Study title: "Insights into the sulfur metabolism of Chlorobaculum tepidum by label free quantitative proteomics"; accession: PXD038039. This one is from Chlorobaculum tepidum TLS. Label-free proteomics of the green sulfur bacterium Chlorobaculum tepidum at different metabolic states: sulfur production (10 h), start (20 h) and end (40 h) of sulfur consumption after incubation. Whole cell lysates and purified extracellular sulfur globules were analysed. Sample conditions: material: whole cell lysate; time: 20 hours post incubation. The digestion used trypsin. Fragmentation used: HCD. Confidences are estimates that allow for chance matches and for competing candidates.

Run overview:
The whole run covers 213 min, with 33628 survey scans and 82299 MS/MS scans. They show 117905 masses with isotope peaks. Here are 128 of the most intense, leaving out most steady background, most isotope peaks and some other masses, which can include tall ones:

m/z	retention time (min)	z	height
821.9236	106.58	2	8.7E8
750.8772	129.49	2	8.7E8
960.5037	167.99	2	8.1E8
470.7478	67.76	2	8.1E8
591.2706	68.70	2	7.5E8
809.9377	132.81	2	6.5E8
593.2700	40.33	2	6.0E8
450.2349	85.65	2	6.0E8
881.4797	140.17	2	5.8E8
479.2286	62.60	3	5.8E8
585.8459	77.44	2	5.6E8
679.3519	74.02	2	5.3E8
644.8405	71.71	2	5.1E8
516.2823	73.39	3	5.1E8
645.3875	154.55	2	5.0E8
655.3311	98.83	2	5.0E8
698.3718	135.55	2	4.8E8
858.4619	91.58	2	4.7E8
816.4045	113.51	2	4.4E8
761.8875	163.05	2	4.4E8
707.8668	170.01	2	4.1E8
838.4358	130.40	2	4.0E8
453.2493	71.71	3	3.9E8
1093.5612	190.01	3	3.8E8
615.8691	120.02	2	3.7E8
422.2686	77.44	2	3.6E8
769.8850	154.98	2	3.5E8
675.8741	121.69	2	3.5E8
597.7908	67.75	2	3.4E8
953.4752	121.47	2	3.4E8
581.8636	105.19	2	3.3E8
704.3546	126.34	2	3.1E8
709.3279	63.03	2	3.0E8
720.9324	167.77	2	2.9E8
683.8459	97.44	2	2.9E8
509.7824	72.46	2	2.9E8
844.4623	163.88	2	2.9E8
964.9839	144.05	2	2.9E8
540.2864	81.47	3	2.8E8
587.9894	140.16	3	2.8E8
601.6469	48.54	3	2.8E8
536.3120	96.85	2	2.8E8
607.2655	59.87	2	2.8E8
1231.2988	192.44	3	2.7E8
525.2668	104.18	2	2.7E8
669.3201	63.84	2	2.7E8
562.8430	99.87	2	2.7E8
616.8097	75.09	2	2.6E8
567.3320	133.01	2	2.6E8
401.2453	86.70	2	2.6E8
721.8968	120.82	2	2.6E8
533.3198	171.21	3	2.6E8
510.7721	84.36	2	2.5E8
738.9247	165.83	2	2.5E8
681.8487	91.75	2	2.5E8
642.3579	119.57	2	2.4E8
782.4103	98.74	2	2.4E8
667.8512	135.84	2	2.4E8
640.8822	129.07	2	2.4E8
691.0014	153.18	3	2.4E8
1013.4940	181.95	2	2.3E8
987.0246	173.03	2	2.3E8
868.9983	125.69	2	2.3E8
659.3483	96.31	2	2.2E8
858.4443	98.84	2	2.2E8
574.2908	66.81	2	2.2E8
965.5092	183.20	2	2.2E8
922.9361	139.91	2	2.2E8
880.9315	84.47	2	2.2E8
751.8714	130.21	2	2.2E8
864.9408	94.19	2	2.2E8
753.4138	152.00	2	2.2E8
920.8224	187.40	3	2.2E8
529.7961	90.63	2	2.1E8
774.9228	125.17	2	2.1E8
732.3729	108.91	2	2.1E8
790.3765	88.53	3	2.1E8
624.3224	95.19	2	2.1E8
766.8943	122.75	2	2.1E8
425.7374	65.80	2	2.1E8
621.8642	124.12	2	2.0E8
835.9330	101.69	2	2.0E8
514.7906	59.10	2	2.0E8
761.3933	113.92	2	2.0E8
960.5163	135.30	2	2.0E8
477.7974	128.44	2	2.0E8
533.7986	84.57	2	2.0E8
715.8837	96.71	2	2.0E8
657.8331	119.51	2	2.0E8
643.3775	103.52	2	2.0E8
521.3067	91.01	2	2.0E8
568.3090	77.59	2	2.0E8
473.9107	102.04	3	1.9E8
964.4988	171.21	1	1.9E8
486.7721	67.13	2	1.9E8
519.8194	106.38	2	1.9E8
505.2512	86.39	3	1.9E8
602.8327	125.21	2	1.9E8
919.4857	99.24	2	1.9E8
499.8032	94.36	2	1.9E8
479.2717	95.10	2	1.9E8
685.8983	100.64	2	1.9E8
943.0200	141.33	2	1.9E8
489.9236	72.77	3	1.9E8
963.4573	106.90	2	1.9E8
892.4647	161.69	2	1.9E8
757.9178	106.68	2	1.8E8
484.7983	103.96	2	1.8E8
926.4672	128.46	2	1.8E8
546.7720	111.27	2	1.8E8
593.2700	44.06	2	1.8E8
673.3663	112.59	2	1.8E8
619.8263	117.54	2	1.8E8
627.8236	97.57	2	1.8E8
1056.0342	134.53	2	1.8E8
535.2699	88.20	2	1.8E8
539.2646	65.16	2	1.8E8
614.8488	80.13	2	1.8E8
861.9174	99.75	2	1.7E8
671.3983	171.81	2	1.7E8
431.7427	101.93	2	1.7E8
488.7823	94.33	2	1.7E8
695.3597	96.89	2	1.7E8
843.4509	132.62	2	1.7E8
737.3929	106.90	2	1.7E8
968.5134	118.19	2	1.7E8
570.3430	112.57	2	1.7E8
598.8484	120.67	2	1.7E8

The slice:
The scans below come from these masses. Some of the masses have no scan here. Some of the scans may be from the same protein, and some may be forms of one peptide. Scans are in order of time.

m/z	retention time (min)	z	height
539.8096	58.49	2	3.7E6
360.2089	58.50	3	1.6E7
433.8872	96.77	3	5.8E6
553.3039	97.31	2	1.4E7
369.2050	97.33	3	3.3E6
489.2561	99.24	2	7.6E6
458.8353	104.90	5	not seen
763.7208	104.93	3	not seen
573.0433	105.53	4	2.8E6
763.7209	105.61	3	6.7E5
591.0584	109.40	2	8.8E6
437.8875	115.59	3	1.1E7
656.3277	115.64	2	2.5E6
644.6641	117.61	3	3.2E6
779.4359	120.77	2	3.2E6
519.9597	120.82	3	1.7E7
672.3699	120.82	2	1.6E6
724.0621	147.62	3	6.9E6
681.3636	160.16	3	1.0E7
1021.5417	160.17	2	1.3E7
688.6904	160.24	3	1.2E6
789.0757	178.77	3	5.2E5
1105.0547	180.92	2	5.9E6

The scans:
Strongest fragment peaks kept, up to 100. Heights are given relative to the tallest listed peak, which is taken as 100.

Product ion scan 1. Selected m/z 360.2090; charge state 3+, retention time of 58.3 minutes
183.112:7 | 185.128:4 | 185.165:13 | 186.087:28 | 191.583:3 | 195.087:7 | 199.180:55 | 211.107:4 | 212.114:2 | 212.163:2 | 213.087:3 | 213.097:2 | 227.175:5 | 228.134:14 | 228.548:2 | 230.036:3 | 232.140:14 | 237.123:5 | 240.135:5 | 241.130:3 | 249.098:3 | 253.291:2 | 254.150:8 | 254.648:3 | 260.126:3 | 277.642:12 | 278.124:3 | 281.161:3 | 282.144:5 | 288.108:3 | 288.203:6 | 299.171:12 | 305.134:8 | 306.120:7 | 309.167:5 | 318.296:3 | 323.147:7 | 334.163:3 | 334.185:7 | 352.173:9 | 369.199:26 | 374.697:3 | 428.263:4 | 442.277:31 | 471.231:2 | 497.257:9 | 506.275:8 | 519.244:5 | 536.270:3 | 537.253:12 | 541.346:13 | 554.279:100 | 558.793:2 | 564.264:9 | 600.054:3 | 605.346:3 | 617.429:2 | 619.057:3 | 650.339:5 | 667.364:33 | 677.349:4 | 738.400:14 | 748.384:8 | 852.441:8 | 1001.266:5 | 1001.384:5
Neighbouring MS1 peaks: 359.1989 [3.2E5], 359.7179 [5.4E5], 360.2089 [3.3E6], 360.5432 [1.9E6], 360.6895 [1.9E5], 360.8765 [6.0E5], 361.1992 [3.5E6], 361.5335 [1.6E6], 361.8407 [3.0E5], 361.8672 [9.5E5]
Leading candidate: LINAIGQHGR
Estimated probability: 99%
Source protein: Fructose-1,6-bisphosphatase class 1 (fbp, Q8KFG8)
Fragment annotation: int. AI 185.128; int. NA 186.087; int. HG 195.087; a(2) 199.180; b(2) 227.175; int. IN 228.134; y(2) 232.140; y(5)²⁺ 277.642; int. INA 299.171; int. GQH 323.147; y(6)²⁺ 334.185; y(3)-NH3 352.173; y(3) 369.199; y(4) 497.257; y(5)-NH3 537.253; y(5) 554.279; y(6)-NH3 650.339; y(6) 667.364; y(7) 738.400; y(8) 852.441

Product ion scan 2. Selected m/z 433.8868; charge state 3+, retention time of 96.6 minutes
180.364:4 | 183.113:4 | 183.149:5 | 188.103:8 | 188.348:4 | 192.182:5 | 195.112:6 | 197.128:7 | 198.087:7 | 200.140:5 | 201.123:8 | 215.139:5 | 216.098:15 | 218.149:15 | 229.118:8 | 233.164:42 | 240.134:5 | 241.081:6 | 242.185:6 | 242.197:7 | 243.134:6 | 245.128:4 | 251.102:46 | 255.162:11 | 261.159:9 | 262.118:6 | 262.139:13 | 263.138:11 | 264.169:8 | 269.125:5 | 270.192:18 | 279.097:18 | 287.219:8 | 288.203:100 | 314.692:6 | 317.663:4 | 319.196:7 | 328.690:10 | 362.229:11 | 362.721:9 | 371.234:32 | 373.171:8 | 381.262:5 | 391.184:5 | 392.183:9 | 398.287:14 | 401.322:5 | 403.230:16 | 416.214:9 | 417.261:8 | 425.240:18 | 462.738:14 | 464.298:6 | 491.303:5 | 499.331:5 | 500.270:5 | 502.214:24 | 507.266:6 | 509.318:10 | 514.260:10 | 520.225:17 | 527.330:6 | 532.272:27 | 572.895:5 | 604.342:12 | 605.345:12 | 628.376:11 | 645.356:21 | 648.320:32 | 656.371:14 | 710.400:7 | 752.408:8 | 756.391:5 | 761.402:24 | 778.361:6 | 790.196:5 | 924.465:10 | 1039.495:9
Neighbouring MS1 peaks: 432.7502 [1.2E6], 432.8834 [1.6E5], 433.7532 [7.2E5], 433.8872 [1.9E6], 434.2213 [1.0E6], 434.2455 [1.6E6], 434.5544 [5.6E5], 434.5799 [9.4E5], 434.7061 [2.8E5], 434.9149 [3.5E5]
Leading candidate: FLDYLKEEDK
Estimated probability: 99%
Source protein: Fructose-1,6-bisphosphatase class 1 (fbp, Q8KFG8)
Fragment annotation: a(2) 233.164; b(2) 261.159; y(2) 262.139; y(3)-H2O 373.171; y(3) 391.184; int. LDY 392.183; y(7)²⁺ 462.738; int. LKEE 500.270; y(4)-H2O 502.214; y(4) 520.225; y(5) 648.320; y(6) 761.402; y(7) 924.465; y(8) 1039.495

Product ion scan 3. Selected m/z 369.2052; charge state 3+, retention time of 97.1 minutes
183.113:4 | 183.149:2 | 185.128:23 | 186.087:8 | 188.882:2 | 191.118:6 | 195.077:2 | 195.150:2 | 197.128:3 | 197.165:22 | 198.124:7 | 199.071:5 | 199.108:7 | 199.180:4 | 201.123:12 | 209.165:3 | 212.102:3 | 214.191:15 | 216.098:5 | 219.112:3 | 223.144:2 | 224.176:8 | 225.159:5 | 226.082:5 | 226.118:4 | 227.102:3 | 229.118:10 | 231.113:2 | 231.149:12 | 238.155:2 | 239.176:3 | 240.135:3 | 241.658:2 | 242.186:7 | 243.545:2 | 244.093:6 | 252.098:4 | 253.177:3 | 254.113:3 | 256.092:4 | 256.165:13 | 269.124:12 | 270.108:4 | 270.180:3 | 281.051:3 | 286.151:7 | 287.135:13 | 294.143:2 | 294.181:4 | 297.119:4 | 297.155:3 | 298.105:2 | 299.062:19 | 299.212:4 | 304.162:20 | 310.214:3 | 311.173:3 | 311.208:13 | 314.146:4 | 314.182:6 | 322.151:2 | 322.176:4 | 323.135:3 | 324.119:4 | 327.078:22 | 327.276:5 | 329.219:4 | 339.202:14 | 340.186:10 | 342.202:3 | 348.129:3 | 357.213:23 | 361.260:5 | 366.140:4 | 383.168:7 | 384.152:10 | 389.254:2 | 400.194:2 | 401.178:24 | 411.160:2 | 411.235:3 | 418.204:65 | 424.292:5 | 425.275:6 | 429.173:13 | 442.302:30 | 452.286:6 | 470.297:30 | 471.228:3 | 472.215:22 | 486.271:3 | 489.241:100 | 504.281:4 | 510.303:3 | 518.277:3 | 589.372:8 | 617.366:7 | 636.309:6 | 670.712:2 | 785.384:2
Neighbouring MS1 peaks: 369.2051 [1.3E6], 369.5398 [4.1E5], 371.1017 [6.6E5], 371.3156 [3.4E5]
Leading candidate: KLDLFANER
Estimated probability: 99%
Source protein: Fructose-1,6-bisphosphatase class 1 (fbp, Q8KFG8)
Fragment annotation: int. AN 186.087; int. FA-CO 191.118; int. LD-CO 201.123; a(2) 214.191; int. NE-CO 216.098; int. FA 219.112; b(2)-H2O 224.176; b(2)-NH3 225.159; int. NE-H2O 226.082; int. LD 229.118; b(2) 242.186; int. NE 244.093; y(2)-H2O 286.151; y(2)-NH3 287.135; y(2) 304.162; a(3) 329.219; b(3)-H2O 339.202; b(3)-NH3 340.186; int. LDL 342.202; b(3) 357.213; y(3)-H2O 400.194; y(3)-NH3 401.178; y(3) 418.204; a(4) 442.302; b(4)-H2O 452.286; b(4) 470.297; y(4)-H2O 471.228; y(4)-NH3 472.215; y(4) 489.241; a(5) 589.372; b(5) 617.366; y(5) 636.309

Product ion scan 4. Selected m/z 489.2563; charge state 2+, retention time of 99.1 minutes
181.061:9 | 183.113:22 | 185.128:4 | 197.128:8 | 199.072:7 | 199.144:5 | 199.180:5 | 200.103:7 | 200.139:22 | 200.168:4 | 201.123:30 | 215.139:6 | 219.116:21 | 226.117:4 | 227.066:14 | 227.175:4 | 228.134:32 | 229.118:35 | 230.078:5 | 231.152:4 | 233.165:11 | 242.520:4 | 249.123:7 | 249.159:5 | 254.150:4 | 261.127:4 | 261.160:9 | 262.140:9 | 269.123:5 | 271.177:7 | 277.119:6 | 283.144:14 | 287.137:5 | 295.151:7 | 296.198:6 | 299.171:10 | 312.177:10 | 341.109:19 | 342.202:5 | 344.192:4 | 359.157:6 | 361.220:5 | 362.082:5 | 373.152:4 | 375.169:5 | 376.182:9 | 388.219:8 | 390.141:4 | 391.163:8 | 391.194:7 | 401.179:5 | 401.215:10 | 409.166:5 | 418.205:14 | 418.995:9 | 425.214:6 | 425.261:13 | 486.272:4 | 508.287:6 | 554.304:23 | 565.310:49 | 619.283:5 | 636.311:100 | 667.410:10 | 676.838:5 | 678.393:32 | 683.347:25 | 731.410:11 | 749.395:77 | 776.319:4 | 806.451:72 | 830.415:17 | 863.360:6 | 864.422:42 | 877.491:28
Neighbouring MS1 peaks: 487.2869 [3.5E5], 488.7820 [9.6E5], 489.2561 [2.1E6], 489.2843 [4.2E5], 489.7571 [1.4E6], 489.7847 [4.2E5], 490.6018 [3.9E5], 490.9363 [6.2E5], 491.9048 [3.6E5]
Against scan 3, this peptide measures about 128.10 Da lighter. Shared peaks include scan 3's y(3) and y(5). Shifted by that mass: that scan's b(3) to 229.118 (b(2) here), b(4) to 342.202 (b(3) here).
Leading candidate: LDLFANER
Estimated probability: 99%
Source protein: Fructose-1,6-bisphosphatase class 1 (fbp, Q8KFG8)
Fragment annotation: a(2) 201.123; b(2) 229.118; y(2)-NH3 287.137; b(3) 342.202; y(3)-NH3 401.179; y(3) 418.205; y(5)-NH3 619.283; y(5) 636.311; y(6) 749.395; y(7) 864.422
Apparently also in the isolation window: VAGAIGFSVR (2+, m/z 488.78): b(3) 228.134; b(4) 299.171; y(3) 361.220; y(4) 508.287; y(5) 565.310; y(6) 678.393; y(8) 806.451; y(9) 877.491

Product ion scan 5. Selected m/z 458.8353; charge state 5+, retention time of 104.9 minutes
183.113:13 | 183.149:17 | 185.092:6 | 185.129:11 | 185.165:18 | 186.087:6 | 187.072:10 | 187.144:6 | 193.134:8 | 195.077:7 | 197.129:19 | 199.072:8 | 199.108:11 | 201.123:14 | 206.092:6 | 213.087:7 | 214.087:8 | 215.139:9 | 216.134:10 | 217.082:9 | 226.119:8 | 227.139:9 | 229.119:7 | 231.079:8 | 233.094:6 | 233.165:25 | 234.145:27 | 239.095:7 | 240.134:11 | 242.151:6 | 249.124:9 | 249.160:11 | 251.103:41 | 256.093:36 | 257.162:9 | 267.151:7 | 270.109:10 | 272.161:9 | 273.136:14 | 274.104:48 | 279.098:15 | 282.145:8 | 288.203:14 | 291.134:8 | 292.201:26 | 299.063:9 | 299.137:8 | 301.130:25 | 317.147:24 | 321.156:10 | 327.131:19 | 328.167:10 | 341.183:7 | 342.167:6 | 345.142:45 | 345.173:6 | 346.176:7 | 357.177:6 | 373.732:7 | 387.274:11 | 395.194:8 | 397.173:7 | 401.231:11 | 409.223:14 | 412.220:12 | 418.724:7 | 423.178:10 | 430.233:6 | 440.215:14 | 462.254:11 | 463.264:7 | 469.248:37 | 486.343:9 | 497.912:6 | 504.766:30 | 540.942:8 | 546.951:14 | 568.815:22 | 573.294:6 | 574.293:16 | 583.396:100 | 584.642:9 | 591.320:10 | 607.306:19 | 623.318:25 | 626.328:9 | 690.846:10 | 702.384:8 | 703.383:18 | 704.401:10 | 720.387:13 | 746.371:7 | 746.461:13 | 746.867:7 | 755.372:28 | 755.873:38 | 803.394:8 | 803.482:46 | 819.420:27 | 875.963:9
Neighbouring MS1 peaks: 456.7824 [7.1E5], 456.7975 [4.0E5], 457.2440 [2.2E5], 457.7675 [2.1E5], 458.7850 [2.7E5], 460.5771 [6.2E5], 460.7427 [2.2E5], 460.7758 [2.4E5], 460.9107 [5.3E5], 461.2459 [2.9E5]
Leading candidate: FLDYLKEEDKATGRPYSTR selected as M+1
Estimated probability: 99%
Source protein: Fructose-1,6-bisphosphatase class 1 (fbp, Q8KFG8)
Fragment annotation: a(2) 233.165; y(3)-NH3 346.176; y(7)²⁺ 418.724; y(8)²⁺ 469.248; y(9)²⁺ 504.766; y(10)²⁺ 568.815; y(5) 623.318; y(11)²⁺ 626.328; y(12)²⁺ 690.846; y(13)-H2O²⁺ 746.371; b(13)-H2O²⁺ 746.867; y(13)²⁺ 755.372; b(13)²⁺ 755.873; y(14)²⁺ 819.420; y(15)²⁺ 875.963

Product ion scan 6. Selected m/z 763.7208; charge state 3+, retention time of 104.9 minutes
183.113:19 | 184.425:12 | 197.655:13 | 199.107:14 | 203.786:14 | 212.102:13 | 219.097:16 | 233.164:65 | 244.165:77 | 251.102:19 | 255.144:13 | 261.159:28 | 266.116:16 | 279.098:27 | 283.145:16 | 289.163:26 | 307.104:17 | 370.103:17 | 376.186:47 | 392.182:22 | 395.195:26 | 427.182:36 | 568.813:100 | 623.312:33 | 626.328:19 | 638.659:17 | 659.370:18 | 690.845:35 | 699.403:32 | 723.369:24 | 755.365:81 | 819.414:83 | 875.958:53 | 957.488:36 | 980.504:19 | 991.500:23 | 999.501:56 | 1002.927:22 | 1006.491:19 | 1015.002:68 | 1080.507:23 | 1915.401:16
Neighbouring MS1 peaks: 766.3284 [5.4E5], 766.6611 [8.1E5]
Leading candidate: FLDYLKEEDKATGRPYSTR
Estimated probability: 99%
Source protein: Fructose-1,6-bisphosphatase class 1 (fbp, Q8KFG8)
Fragment annotation: a(2) 233.164; int. YS 251.102; b(2) 261.159; int. DY 279.098; b(3) 376.186; int. LDY 392.182; y(10)²⁺ 568.813; y(5) 623.312; y(11)²⁺ 626.328; y(16)³⁺ 638.659; y(12)²⁺ 690.845; y(13)²⁺ 755.365; y(14)²⁺ 819.414; y(15)²⁺ 875.958; y(16)²⁺ 957.488; y(9)-NH3 991.500; y(17)-NH3²⁺ 1006.491; y(17)²⁺ 1015.002

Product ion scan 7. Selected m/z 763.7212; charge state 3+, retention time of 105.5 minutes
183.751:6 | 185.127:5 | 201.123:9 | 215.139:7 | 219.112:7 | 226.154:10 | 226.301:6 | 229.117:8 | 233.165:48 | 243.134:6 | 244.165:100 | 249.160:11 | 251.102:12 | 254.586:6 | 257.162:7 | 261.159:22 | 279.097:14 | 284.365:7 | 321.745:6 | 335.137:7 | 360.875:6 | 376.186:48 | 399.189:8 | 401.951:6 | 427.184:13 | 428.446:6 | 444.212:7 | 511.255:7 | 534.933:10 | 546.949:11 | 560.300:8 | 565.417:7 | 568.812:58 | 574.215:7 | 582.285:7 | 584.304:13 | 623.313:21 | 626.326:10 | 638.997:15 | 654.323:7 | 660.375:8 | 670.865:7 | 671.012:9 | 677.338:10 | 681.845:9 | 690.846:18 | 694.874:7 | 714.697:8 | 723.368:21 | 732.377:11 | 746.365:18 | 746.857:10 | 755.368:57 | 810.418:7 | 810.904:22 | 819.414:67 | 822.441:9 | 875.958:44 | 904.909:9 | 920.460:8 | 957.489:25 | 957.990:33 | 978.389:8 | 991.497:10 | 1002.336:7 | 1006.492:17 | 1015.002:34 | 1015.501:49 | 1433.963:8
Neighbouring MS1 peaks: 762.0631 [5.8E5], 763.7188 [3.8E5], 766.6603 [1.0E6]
The same precursor as scan 6. The peaks in common include scan 6's y(10)²⁺, y(11)²⁺, y(12)²⁺, y(13)²⁺, y(14)²⁺, y(15)²⁺, y(16)²⁺ and y(17)²⁺.
Leading candidate: FLDYLKEEDKATGRPYSTR
Estimated probability: 99%
Source protein: Fructose-1,6-bisphosphatase class 1 (fbp, Q8KFG8)
Fragment annotation: int. LD-CO 201.123; int. LD 229.117; a(2) 233.165; int. YS 251.102; b(2) 261.159; int. DY 279.097; b(3) 376.186; y(10)-NH3²⁺ 560.300; y(10)²⁺ 568.812; y(5) 623.313; y(11)²⁺ 626.326; y(12)-H2O²⁺ 681.845; y(12)²⁺ 690.846; y(18)³⁺ 714.697; y(13)-H2O²⁺ 746.365; y(13)²⁺ 755.368; y(14)-NH3²⁺ 810.904; y(14)²⁺ 819.414; y(15)²⁺ 875.958; y(8)-NH3 920.460; y(16)²⁺ 957.489; y(16)²⁺ M+1 957.990; y(9)-NH3 991.497; y(17)-NH3²⁺ 1006.492; y(17)²⁺ 1015.002; y(17)²⁺ M+1 1015.501

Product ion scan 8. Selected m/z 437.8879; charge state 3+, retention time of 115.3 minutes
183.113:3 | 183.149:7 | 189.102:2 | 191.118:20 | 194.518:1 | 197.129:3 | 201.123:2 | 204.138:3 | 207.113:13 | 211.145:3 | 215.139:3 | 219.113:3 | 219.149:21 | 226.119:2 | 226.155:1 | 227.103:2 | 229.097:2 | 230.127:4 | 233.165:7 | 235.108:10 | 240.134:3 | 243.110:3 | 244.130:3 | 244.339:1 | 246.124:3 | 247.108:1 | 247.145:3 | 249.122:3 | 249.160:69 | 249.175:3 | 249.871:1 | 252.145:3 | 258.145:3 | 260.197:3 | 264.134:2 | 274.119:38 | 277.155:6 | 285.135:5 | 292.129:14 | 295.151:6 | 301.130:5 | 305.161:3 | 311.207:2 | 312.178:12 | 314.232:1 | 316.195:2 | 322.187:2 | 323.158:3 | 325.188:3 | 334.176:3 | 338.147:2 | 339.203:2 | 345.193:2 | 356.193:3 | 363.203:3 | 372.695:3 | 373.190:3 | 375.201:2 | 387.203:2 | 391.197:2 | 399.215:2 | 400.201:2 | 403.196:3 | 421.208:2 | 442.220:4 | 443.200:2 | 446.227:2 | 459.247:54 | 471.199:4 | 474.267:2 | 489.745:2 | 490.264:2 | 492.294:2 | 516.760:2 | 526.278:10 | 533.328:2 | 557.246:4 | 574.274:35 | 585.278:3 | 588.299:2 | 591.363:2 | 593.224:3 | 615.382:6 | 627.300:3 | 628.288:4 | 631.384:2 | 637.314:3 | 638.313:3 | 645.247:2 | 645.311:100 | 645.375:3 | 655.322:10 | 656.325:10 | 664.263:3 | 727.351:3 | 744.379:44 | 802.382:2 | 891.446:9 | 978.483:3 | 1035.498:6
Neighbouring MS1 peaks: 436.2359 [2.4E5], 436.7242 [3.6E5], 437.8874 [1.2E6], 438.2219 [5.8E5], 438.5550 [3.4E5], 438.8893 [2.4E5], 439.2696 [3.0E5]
Leading candidate: YIGSFVADFHR
Estimated probability: 99%
Source protein: Fructose-1,6-bisphosphatase class 1 (fbp, Q8KFG8)
Fragment annotation: int. SF-CO 207.113; int. FV-CO 219.149; y(3)²⁺ 230.127; int. SF 235.108; int. IGS-H2O 240.134; int. FV 247.145; a(2) 249.160; int. IGS 258.145; int. GSF-H2O 274.119; b(2) 277.155; int. FH 285.135; int. GSF 292.129; y(2)-NH3 295.151; y(2) 312.178; y(5)²⁺ 323.158; b(3) 334.176; y(6)²⁺ 372.695; int. GSFV 391.197; b(4)-H2O 403.196; b(4) 421.208; y(3)-NH3 442.220; y(7)²⁺ 446.227; y(3) 459.247; int. ADFH 471.199; y(8)²⁺ 489.745; y(4)-NH3 557.246; y(4) 574.274; y(5)-H2O 627.300; y(5)-NH3 628.288; y(5) 645.311; p²⁺ 656.325; y(6)-NH3 727.351; y(6) 744.379; y(7) 891.446; y(8) 978.483; y(9) 1035.498

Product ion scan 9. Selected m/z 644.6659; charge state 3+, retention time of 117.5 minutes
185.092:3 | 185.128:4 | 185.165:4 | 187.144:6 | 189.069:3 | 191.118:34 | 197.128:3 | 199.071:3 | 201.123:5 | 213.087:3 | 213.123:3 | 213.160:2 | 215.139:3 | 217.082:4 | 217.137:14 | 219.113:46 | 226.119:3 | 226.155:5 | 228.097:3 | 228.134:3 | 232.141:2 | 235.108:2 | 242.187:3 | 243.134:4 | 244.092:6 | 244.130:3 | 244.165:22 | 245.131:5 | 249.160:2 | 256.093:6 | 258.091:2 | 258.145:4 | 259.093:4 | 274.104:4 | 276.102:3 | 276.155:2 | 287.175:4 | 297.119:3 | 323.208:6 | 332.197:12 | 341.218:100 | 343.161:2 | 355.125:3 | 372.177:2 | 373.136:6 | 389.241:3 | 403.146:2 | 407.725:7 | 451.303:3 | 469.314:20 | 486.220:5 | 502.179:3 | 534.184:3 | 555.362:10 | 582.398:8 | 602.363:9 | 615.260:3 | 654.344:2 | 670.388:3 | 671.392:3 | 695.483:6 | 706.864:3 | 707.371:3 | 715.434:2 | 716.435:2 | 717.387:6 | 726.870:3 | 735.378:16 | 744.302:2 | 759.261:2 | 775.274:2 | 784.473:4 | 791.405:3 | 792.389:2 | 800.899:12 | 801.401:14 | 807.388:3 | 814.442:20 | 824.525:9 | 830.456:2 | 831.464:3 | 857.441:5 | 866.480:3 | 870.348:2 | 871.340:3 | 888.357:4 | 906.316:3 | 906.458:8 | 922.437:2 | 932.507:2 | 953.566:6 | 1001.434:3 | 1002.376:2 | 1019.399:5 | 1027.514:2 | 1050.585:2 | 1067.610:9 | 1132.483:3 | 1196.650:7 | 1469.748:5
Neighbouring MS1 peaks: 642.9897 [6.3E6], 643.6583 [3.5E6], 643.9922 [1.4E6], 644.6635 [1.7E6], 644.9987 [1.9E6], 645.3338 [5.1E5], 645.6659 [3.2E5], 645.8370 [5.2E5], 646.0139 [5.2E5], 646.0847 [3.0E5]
Leading candidate: FAIMGSEENEEIIKPPK
Estimated probability: 99%
Source protein: Fructose-1,6-bisphosphatase class 1 (fbp, Q8KFG8)
Fragment annotation: int. AI 185.128; int. MG 189.069; a(2) 191.118; int. SE-H2O 199.071; int. SE 217.082; int. IM-CO 217.137; b(2) 219.113; y(2)-H2O 226.155; int. IK 242.187; int. EI 243.134; int. EN 244.092; y(2) 244.165; int. IM 245.131; int. GSE-H2O 256.093; int. MGS-H2O 258.091; int. EE 259.093; int. GSE 274.104; int. MGS 276.102; y(3)-H2O 323.208; b(3) 332.197; y(3) 341.218; int. EEN-H2O 355.125; int. EEI 372.177; int. EEN 373.136; int. GSEE 403.146; y(4)-H2O 451.303; y(4) 469.314; int. NEEI 486.220; int. EENE 502.179; y(5) 582.398; y(11)-H2O²⁺ 654.344; y(6) 695.483; y(12)²⁺ 706.864; y(12)²⁺ M+1 707.371; y(13)-NH3²⁺ 726.870; y(13)²⁺ 735.378; y(14)-NH3²⁺ 792.389; y(14)²⁺ 800.899; y(14)²⁺ M+1 801.401; y(7) 824.525; y(15)²⁺ 857.441; y(8) 953.566; y(9)-NH3 1050.585; y(9) 1067.610; y(10) 1196.650; y(13) 1469.748
Apparently also in the isolation window: TIAKDYDVLTPDGSVALR (3+, m/z 645.35): b(2) 215.139; y(6) 602.363; y(7) 717.387; b(7) 807.388; y(8) 814.442; b(8) 906.458

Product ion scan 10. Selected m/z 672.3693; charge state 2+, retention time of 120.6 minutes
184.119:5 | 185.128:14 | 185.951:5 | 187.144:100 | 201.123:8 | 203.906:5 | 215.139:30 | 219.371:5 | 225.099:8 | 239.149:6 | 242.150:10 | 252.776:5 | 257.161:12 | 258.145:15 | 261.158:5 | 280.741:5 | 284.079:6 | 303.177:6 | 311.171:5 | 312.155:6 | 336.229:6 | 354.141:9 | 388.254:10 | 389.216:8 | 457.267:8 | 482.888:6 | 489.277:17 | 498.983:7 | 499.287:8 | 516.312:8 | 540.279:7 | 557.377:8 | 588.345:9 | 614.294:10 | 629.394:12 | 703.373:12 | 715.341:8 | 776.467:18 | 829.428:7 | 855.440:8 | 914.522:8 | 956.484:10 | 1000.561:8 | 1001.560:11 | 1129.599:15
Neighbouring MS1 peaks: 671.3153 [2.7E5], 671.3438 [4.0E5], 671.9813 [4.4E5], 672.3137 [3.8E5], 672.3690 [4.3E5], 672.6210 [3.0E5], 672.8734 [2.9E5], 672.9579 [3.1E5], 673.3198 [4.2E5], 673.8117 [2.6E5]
Leading candidate: TIESHFLQLQK
Estimated probability: 99%
Source protein: Fructose-1,6-bisphosphatase class 1 (fbp, Q8KFG8)
Fragment annotation: a(2) 187.144; b(2) 215.139; int. SH 225.099; int. LQ 242.150; y(2)-H2O 257.161; y(2)-NH3 258.145; int. FL 261.158; int. ESH 354.141; y(3) 388.254; int. FLQ 389.216; y(7)²⁺ 457.267; y(4)-NH3 499.287; y(4) 516.312; y(5) 629.394; b(6) 715.341; y(6) 776.467; b(8) 956.484; y(8) 1000.561; y(9) 1129.599

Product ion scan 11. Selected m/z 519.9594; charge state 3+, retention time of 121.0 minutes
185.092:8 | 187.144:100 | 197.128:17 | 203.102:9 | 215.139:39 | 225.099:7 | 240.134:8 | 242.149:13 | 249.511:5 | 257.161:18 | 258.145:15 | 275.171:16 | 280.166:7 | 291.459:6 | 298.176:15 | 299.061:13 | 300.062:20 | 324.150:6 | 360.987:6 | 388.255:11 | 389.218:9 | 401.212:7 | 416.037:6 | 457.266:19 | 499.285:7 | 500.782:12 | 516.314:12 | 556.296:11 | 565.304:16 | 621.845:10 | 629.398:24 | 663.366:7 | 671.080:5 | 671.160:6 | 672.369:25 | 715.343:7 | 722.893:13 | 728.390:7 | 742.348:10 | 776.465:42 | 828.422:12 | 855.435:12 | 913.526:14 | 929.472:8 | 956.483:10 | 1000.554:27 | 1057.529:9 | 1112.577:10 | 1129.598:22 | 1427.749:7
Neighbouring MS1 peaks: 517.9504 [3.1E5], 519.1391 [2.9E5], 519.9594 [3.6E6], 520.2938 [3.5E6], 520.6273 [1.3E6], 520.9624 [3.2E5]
Relative to scan 10, the neutral mass is about 214.13 Da heavier. The two peak together, so the shorter may have broken off the longer in the ion source. Shared peaks include that scan's y(3), y(4), y(5), y(6), y(7)²⁺, y(8) and y(9). Shifted by that mass: scan 10's b(6) to 929.472 (b(8) here).
Leading candidate: LTTIESHFLQLQK
Estimated probability: 99%
Source protein: Fructose-1,6-bisphosphatase class 1 (fbp, Q8KFG8)
Fragment annotation: int. TT-H2O 185.092; a(2) 187.144; b(2)-H2O 197.128; int. TT 203.102; b(2) 215.139; int. SH 225.099; int. LQ 242.149; y(2)-H2O 257.161; y(2)-NH3 258.145; y(2) 275.171; b(3)-H2O 298.176; y(3) 388.255; int. FLQ 389.218; y(7)²⁺ 457.266; y(4)-NH3 499.285; y(8)²⁺ 500.782; y(4) 516.314; y(9)-H2O²⁺ 556.296; y(9)²⁺ 565.304; y(10)²⁺ 621.845; y(5) 629.398; y(11)-H2O²⁺ 663.366; y(11)²⁺ 672.369; y(12)²⁺ 722.893; y(6) 776.465; y(7) 913.526; b(8) 929.472; y(8) 1000.554; y(9)-NH3 1112.577; y(9) 1129.598; y(12)-NH3 1427.749

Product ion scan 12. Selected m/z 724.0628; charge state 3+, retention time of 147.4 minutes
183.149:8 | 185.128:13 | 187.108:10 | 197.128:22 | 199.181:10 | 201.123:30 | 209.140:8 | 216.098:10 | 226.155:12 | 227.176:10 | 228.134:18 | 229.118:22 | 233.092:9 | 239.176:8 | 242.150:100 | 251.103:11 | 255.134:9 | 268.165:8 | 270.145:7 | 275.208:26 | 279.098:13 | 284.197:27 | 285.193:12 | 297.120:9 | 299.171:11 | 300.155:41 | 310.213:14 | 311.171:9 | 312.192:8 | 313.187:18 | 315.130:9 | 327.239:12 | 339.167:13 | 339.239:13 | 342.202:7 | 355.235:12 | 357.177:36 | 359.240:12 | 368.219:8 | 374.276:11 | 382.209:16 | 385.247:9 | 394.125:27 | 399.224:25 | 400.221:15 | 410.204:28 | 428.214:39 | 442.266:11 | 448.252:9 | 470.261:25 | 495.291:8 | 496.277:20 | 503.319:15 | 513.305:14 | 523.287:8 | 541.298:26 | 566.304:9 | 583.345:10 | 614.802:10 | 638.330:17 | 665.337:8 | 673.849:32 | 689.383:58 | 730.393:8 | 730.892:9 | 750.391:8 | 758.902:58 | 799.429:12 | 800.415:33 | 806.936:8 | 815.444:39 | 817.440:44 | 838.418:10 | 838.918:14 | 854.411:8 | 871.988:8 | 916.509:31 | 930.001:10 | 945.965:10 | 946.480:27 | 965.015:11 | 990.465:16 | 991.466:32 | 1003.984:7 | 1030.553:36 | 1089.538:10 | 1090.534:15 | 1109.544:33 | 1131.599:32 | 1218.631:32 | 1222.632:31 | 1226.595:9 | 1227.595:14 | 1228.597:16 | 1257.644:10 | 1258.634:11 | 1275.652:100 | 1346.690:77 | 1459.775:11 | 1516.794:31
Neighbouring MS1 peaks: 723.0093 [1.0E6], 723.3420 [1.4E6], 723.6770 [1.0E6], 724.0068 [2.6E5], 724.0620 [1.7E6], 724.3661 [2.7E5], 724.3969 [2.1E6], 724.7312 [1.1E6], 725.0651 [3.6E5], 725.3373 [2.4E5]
Leading candidate: AGLADILGLAGSTNVQGEEVKK
Estimated probability: 99%
Source protein: Fructose-1,6-bisphosphatase class 1 (fbp, Q8KFG8)
Fragment annotation: int. LA 185.128; int. IL-CO 199.181; int. DI-CO 201.123; int. TN 216.098; int. IL 227.176; int. VQ 228.134; int. DI 229.118; b(3) 242.150; y(2) 275.208; int. ILG 284.197; a(4) 285.193; int. QGE-H2O 297.120; int. GLAG 299.171; int. LAD 300.155; b(4) 313.187; int. QGE 315.130; int. DIL 342.202; int. LGLA 355.235; int. GLAD 357.177; y(3) 374.276; int. DILG 399.224; y(7)-H2O²⁺ 400.221; b(5)-H2O 410.204; b(5) 428.214; y(4) 503.319; a(6) 513.305; b(6)-H2O 523.287; b(6) 541.298; y(10)²⁺ 566.304; y(12)²⁺ 638.330; y(13)-NH3²⁺ 665.337; y(13)²⁺ 673.849; y(6) 689.383; y(14)²⁺ 730.393; y(14)²⁺ M+1 730.892; y(15)-NH3²⁺ 750.391; y(15)²⁺ 758.902; y(7)-H2O 799.429; y(7)-NH3 800.415; y(16)-NH3²⁺ 806.936; y(16)²⁺ 815.444; y(7) 817.440; y(17)²⁺ 871.988; y(8) 916.509; y(19)²⁺ 965.015; y(9) 1030.553; y(10) 1131.599; y(11) 1218.631; y(12)-H2O 1257.644; y(12)-NH3 1258.634; y(12) 1275.652; y(13) 1346.690; y(14) 1459.775; y(15) 1516.794

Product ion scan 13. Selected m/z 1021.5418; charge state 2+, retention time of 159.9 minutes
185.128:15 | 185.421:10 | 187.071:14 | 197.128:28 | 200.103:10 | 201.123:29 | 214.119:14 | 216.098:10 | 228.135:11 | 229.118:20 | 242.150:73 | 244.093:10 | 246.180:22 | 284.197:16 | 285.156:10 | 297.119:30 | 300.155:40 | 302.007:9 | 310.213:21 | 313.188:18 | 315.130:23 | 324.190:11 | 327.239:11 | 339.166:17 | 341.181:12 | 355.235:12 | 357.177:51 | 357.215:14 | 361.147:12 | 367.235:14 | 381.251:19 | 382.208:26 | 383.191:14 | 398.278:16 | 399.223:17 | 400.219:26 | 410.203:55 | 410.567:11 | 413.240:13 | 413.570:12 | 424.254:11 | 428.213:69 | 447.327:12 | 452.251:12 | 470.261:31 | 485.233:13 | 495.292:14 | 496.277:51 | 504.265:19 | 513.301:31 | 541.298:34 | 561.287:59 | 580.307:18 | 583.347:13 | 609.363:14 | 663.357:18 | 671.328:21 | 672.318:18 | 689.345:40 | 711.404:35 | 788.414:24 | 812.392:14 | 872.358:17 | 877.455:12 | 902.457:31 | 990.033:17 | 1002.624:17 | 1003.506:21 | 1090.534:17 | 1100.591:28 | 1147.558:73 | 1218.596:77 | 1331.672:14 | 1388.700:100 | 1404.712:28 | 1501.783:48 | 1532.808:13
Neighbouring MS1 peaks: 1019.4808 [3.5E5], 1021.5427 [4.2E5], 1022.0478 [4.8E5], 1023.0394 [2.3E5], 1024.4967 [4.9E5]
Against scan 12, this peptide measures about 128.10 Da lighter. The peaks in common include scan 12's b(3), b(4), b(5) and b(6). Moved by the same mass: that scan's y(3) to 246.180 (y(2) here), y(6) to 561.287 (y(5) here), y(7) to 689.345 (y(6) here), y(8) to 788.414 (y(7) here), y(9) to 902.457 (y(8) here).
Leading candidate: AGLADILGLAGSTNVQGEEVK
Estimated probability: 99%
Source protein: Fructose-1,6-bisphosphatase class 1 (fbp, Q8KFG8)
Fragment annotation: int. LA 185.128; int. AD 187.071; int. DI-CO 201.123; int. NV 214.119; int. TN 216.098; int. VQ 228.135; int. DI 229.118; b(3) 242.150; y(2) 246.180; int. ILG 284.197; int. VQG 285.156; int. QGE-H2O 297.119; int. LAD 300.155; b(4) 313.188; int. QGE 315.130; int. LGLA 355.235; int. GLAD 357.177; y(3)-H2O 357.215; int. DILG 399.223; a(5) 400.219; b(5)-H2O 410.203; int. LADI 413.240; b(5) 428.213; y(4) 504.265; a(6) 513.301; b(6) 541.298; y(5) 561.287; y(6)-NH3 672.318; y(6) 689.345; b(8) 711.404; y(7) 788.414; y(8) 902.457; y(9) 1003.506; y(10) 1090.534; y(11) 1147.558; y(12) 1218.596; y(13) 1331.672; y(14) 1388.700; y(15) 1501.783

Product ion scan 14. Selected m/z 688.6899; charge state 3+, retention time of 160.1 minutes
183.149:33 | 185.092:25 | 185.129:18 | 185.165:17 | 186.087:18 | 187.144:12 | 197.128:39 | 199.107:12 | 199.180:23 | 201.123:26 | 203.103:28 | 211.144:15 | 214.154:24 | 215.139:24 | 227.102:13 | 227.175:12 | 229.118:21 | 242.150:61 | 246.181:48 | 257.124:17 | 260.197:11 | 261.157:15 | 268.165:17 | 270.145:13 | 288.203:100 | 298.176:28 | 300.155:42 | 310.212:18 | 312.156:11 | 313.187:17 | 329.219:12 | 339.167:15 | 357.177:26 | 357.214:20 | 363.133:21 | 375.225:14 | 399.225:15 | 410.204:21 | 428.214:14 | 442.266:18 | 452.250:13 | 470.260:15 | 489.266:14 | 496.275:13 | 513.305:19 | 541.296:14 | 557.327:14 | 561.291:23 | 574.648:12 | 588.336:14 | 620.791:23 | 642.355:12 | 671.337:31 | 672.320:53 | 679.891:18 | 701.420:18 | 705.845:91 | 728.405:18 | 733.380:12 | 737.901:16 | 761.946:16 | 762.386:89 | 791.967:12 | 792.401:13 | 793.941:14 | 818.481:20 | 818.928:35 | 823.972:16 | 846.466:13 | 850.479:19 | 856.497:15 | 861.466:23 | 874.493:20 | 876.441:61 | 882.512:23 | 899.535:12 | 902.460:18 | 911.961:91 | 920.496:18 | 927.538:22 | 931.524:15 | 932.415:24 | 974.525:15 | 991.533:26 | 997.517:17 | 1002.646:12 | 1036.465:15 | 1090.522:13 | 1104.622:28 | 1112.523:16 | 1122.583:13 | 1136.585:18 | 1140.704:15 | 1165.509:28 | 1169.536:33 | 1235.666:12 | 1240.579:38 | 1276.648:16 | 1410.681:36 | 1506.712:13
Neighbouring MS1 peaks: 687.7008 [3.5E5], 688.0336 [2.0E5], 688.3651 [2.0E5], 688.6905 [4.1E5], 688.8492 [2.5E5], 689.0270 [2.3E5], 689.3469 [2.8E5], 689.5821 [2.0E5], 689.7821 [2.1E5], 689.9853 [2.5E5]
Leading candidate: unknown

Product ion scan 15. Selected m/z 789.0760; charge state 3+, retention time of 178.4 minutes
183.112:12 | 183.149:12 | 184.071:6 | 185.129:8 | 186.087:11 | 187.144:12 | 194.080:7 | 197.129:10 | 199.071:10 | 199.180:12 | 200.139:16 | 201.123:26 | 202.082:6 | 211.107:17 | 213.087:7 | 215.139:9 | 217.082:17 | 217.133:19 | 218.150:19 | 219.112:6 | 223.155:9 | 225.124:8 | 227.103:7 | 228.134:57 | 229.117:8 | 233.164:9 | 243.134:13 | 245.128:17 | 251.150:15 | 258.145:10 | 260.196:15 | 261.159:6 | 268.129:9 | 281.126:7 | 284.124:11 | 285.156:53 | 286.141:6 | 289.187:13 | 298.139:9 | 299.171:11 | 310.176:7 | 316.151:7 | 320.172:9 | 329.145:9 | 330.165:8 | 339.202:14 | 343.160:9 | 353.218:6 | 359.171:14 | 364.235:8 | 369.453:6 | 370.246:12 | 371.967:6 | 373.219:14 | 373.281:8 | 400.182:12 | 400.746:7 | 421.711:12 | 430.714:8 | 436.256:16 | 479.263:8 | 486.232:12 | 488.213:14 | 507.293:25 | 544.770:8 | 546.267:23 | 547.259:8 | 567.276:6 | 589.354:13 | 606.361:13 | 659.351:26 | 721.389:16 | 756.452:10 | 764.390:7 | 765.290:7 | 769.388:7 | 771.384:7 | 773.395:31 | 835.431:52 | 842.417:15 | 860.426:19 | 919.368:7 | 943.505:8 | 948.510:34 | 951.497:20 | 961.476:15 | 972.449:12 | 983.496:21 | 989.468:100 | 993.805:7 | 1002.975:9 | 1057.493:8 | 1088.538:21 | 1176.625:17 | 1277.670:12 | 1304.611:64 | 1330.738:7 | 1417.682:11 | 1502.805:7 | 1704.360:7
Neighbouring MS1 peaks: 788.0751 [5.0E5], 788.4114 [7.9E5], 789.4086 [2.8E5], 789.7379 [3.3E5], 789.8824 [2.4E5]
Leading candidate: RYPEINSEVTDLLNDVAFAAK
Estimated probability: 99%
Source protein: Fructose-1,6-bisphosphatase class 1 (fbp, Q8KFG8)
Fragment annotation: int. NS-H2O 184.071; int. SE-H2O 199.071; y(2)-H2O 200.139; y(2)-NH3 201.123; int. NS 202.082; int. EV-H2O 211.107; int. EI-CO 215.139; int. SE 217.082; y(2) 218.150; int. AF 219.112; int. EI-H2O 225.124; int. PE 227.103; int. IN 228.134; int. EV 229.117; int. EI 243.134; int. DVA 286.141; y(3) 289.187; int. SEV-H2O 298.139; int. SEV 316.151; b(2) 320.172; int. NDV 329.145; int. EVT 330.165; int. LND 343.160; int. NDVA 400.182; b(7)-H2O²⁺ 421.711; b(7)²⁺ 430.714; y(4) 436.256; b(8)-H2O²⁺ 486.232; y(5) 507.293; b(9)²⁺ 544.770; b(4) 546.267; y(6) 606.361; b(5) 659.351; y(7) 721.389; b(6) 773.395; y(8) 835.431; b(7)-H2O 842.417; b(7) 860.426; y(9) 948.510; a(8) 961.476; b(8)-NH3 972.449; b(8) 989.468; b(9) 1088.538; y(11) 1176.625; y(12) 1277.670; b(11) 1304.611

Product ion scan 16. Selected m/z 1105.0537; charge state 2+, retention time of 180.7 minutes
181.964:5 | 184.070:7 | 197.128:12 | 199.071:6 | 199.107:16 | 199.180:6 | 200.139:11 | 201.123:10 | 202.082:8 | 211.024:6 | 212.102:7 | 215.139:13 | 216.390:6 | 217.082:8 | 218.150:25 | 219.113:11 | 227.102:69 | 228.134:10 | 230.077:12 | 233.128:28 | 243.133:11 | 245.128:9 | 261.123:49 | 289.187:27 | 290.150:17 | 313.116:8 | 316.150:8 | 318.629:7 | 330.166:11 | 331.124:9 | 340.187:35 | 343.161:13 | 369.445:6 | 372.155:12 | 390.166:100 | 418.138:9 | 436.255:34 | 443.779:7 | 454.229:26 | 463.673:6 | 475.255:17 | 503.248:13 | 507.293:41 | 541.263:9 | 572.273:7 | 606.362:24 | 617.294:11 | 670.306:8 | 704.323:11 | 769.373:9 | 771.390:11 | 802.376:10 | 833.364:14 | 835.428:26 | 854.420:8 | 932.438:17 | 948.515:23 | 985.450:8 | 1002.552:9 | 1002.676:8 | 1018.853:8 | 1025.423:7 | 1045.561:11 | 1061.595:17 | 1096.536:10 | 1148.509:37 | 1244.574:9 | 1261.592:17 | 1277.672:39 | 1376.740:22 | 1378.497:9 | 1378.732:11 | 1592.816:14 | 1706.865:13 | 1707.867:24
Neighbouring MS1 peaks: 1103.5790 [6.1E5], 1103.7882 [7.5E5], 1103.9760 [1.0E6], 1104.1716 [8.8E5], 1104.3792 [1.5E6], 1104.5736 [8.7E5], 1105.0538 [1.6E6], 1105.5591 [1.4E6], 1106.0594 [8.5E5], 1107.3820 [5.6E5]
Against scan 15, the neutral mass is about 156.11 Da lighter. Recurring here: scan 15's y(2), y(3), y(4), y(5), y(6), y(8), y(9) and y(12). Shifted by that mass: scan 15's b(5) to 503.248 (b(4) here), b(6) to 617.294 (b(5) here), b(7) to 704.323 (b(6) here), b(8) to 833.364 (b(7) here), b(9) to 932.438 (b(8) here).
Leading candidate: YPEINSEVTDLLNDVAFAAK
Estimated probability: 99%
Source protein: Fructose-1,6-bisphosphatase class 1 (fbp, Q8KFG8)
Fragment annotation: int. NS-H2O 184.070; int. SE-H2O 199.071; int. PE-CO 199.107; y(2)-H2O 200.139; y(2)-NH3 201.123; int. NS 202.082; int. EI-CO 215.139; int. SE 217.082; y(2) 218.150; int. AF 219.113; int. PE 227.102; int. IN 228.134; int. ND 230.077; a(2) 233.128; int. EI 243.133; b(2) 261.123; y(3) 289.187; int. AFA 290.150; int. NSE-H2O 313.116; int. SEV 316.150; int. EVT 330.166; int. NSE 331.124; int. PEI 340.187; int. LND 343.161; b(3)-H2O 372.155; b(3) 390.166; y(4) 436.255; int. PEIN 454.229; a(4) 475.255; b(4) 503.248; y(5) 507.293; int. PEINS 541.263; y(6) 606.362; b(5) 617.294; int. PEINSE 670.306; b(6) 704.323; b(7) 833.364; y(8) 835.428; b(8) 932.438; y(9) 948.515; y(10) 1061.595; p-NH3²⁺ 1096.536; b(10) 1148.509; b(11)-NH3 1244.574; b(11) 1261.592; y(12) 1277.672; y(13) 1376.740; y(15) 1592.816; y(16) 1706.865; y(16) M+1 1707.867

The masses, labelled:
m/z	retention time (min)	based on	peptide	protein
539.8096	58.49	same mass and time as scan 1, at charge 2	LINAIGQHGR	fbp
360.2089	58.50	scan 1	LINAIGQHGR	fbp
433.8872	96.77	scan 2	FLDYLKEEDK	fbp
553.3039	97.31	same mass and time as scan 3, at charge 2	KLDLFANER	fbp
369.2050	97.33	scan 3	KLDLFANER	fbp
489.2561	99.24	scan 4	LDLFANER	fbp
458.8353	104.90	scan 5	FLDYLKEEDKATGRPYSTR selected as M+1	fbp
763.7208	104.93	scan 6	FLDYLKEEDKATGRPYSTR	fbp
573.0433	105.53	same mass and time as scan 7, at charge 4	FLDYLKEEDKATGRPYSTR	fbp
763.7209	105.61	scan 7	FLDYLKEEDKATGRPYSTR	fbp
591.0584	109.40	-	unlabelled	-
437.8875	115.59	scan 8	YIGSFVADFHR	fbp
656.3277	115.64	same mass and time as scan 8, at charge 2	YIGSFVADFHR	fbp
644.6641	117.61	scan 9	FAIMGSEENEEIIKPPK	fbp
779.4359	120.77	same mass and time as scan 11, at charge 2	LTTIESHFLQLQK	fbp
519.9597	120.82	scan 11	LTTIESHFLQLQK	fbp
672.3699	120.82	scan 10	TIESHFLQLQK	fbp
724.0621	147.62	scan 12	AGLADILGLAGSTNVQGEEVKK	fbp
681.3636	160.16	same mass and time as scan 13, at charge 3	AGLADILGLAGSTNVQGEEVK	fbp
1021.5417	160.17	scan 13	AGLADILGLAGSTNVQGEEVK	fbp
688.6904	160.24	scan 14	unlabelled	-
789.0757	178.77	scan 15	RYPEINSEVTDLLNDVAFAAK	fbp
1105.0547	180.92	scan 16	YPEINSEVTDLLNDVAFAAK	fbp

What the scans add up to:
- Scans 1, 2, 3, 4, 5, 6, 7, 8, 9, 10, 11, 12, 13, 15 and 16: 13 peptides of Fructose-1,6-bisphosphatase class 1 (fbp, Q8KFG8). These scans cover residues 4-37, 46-102 and 223-252 of its 333 residues.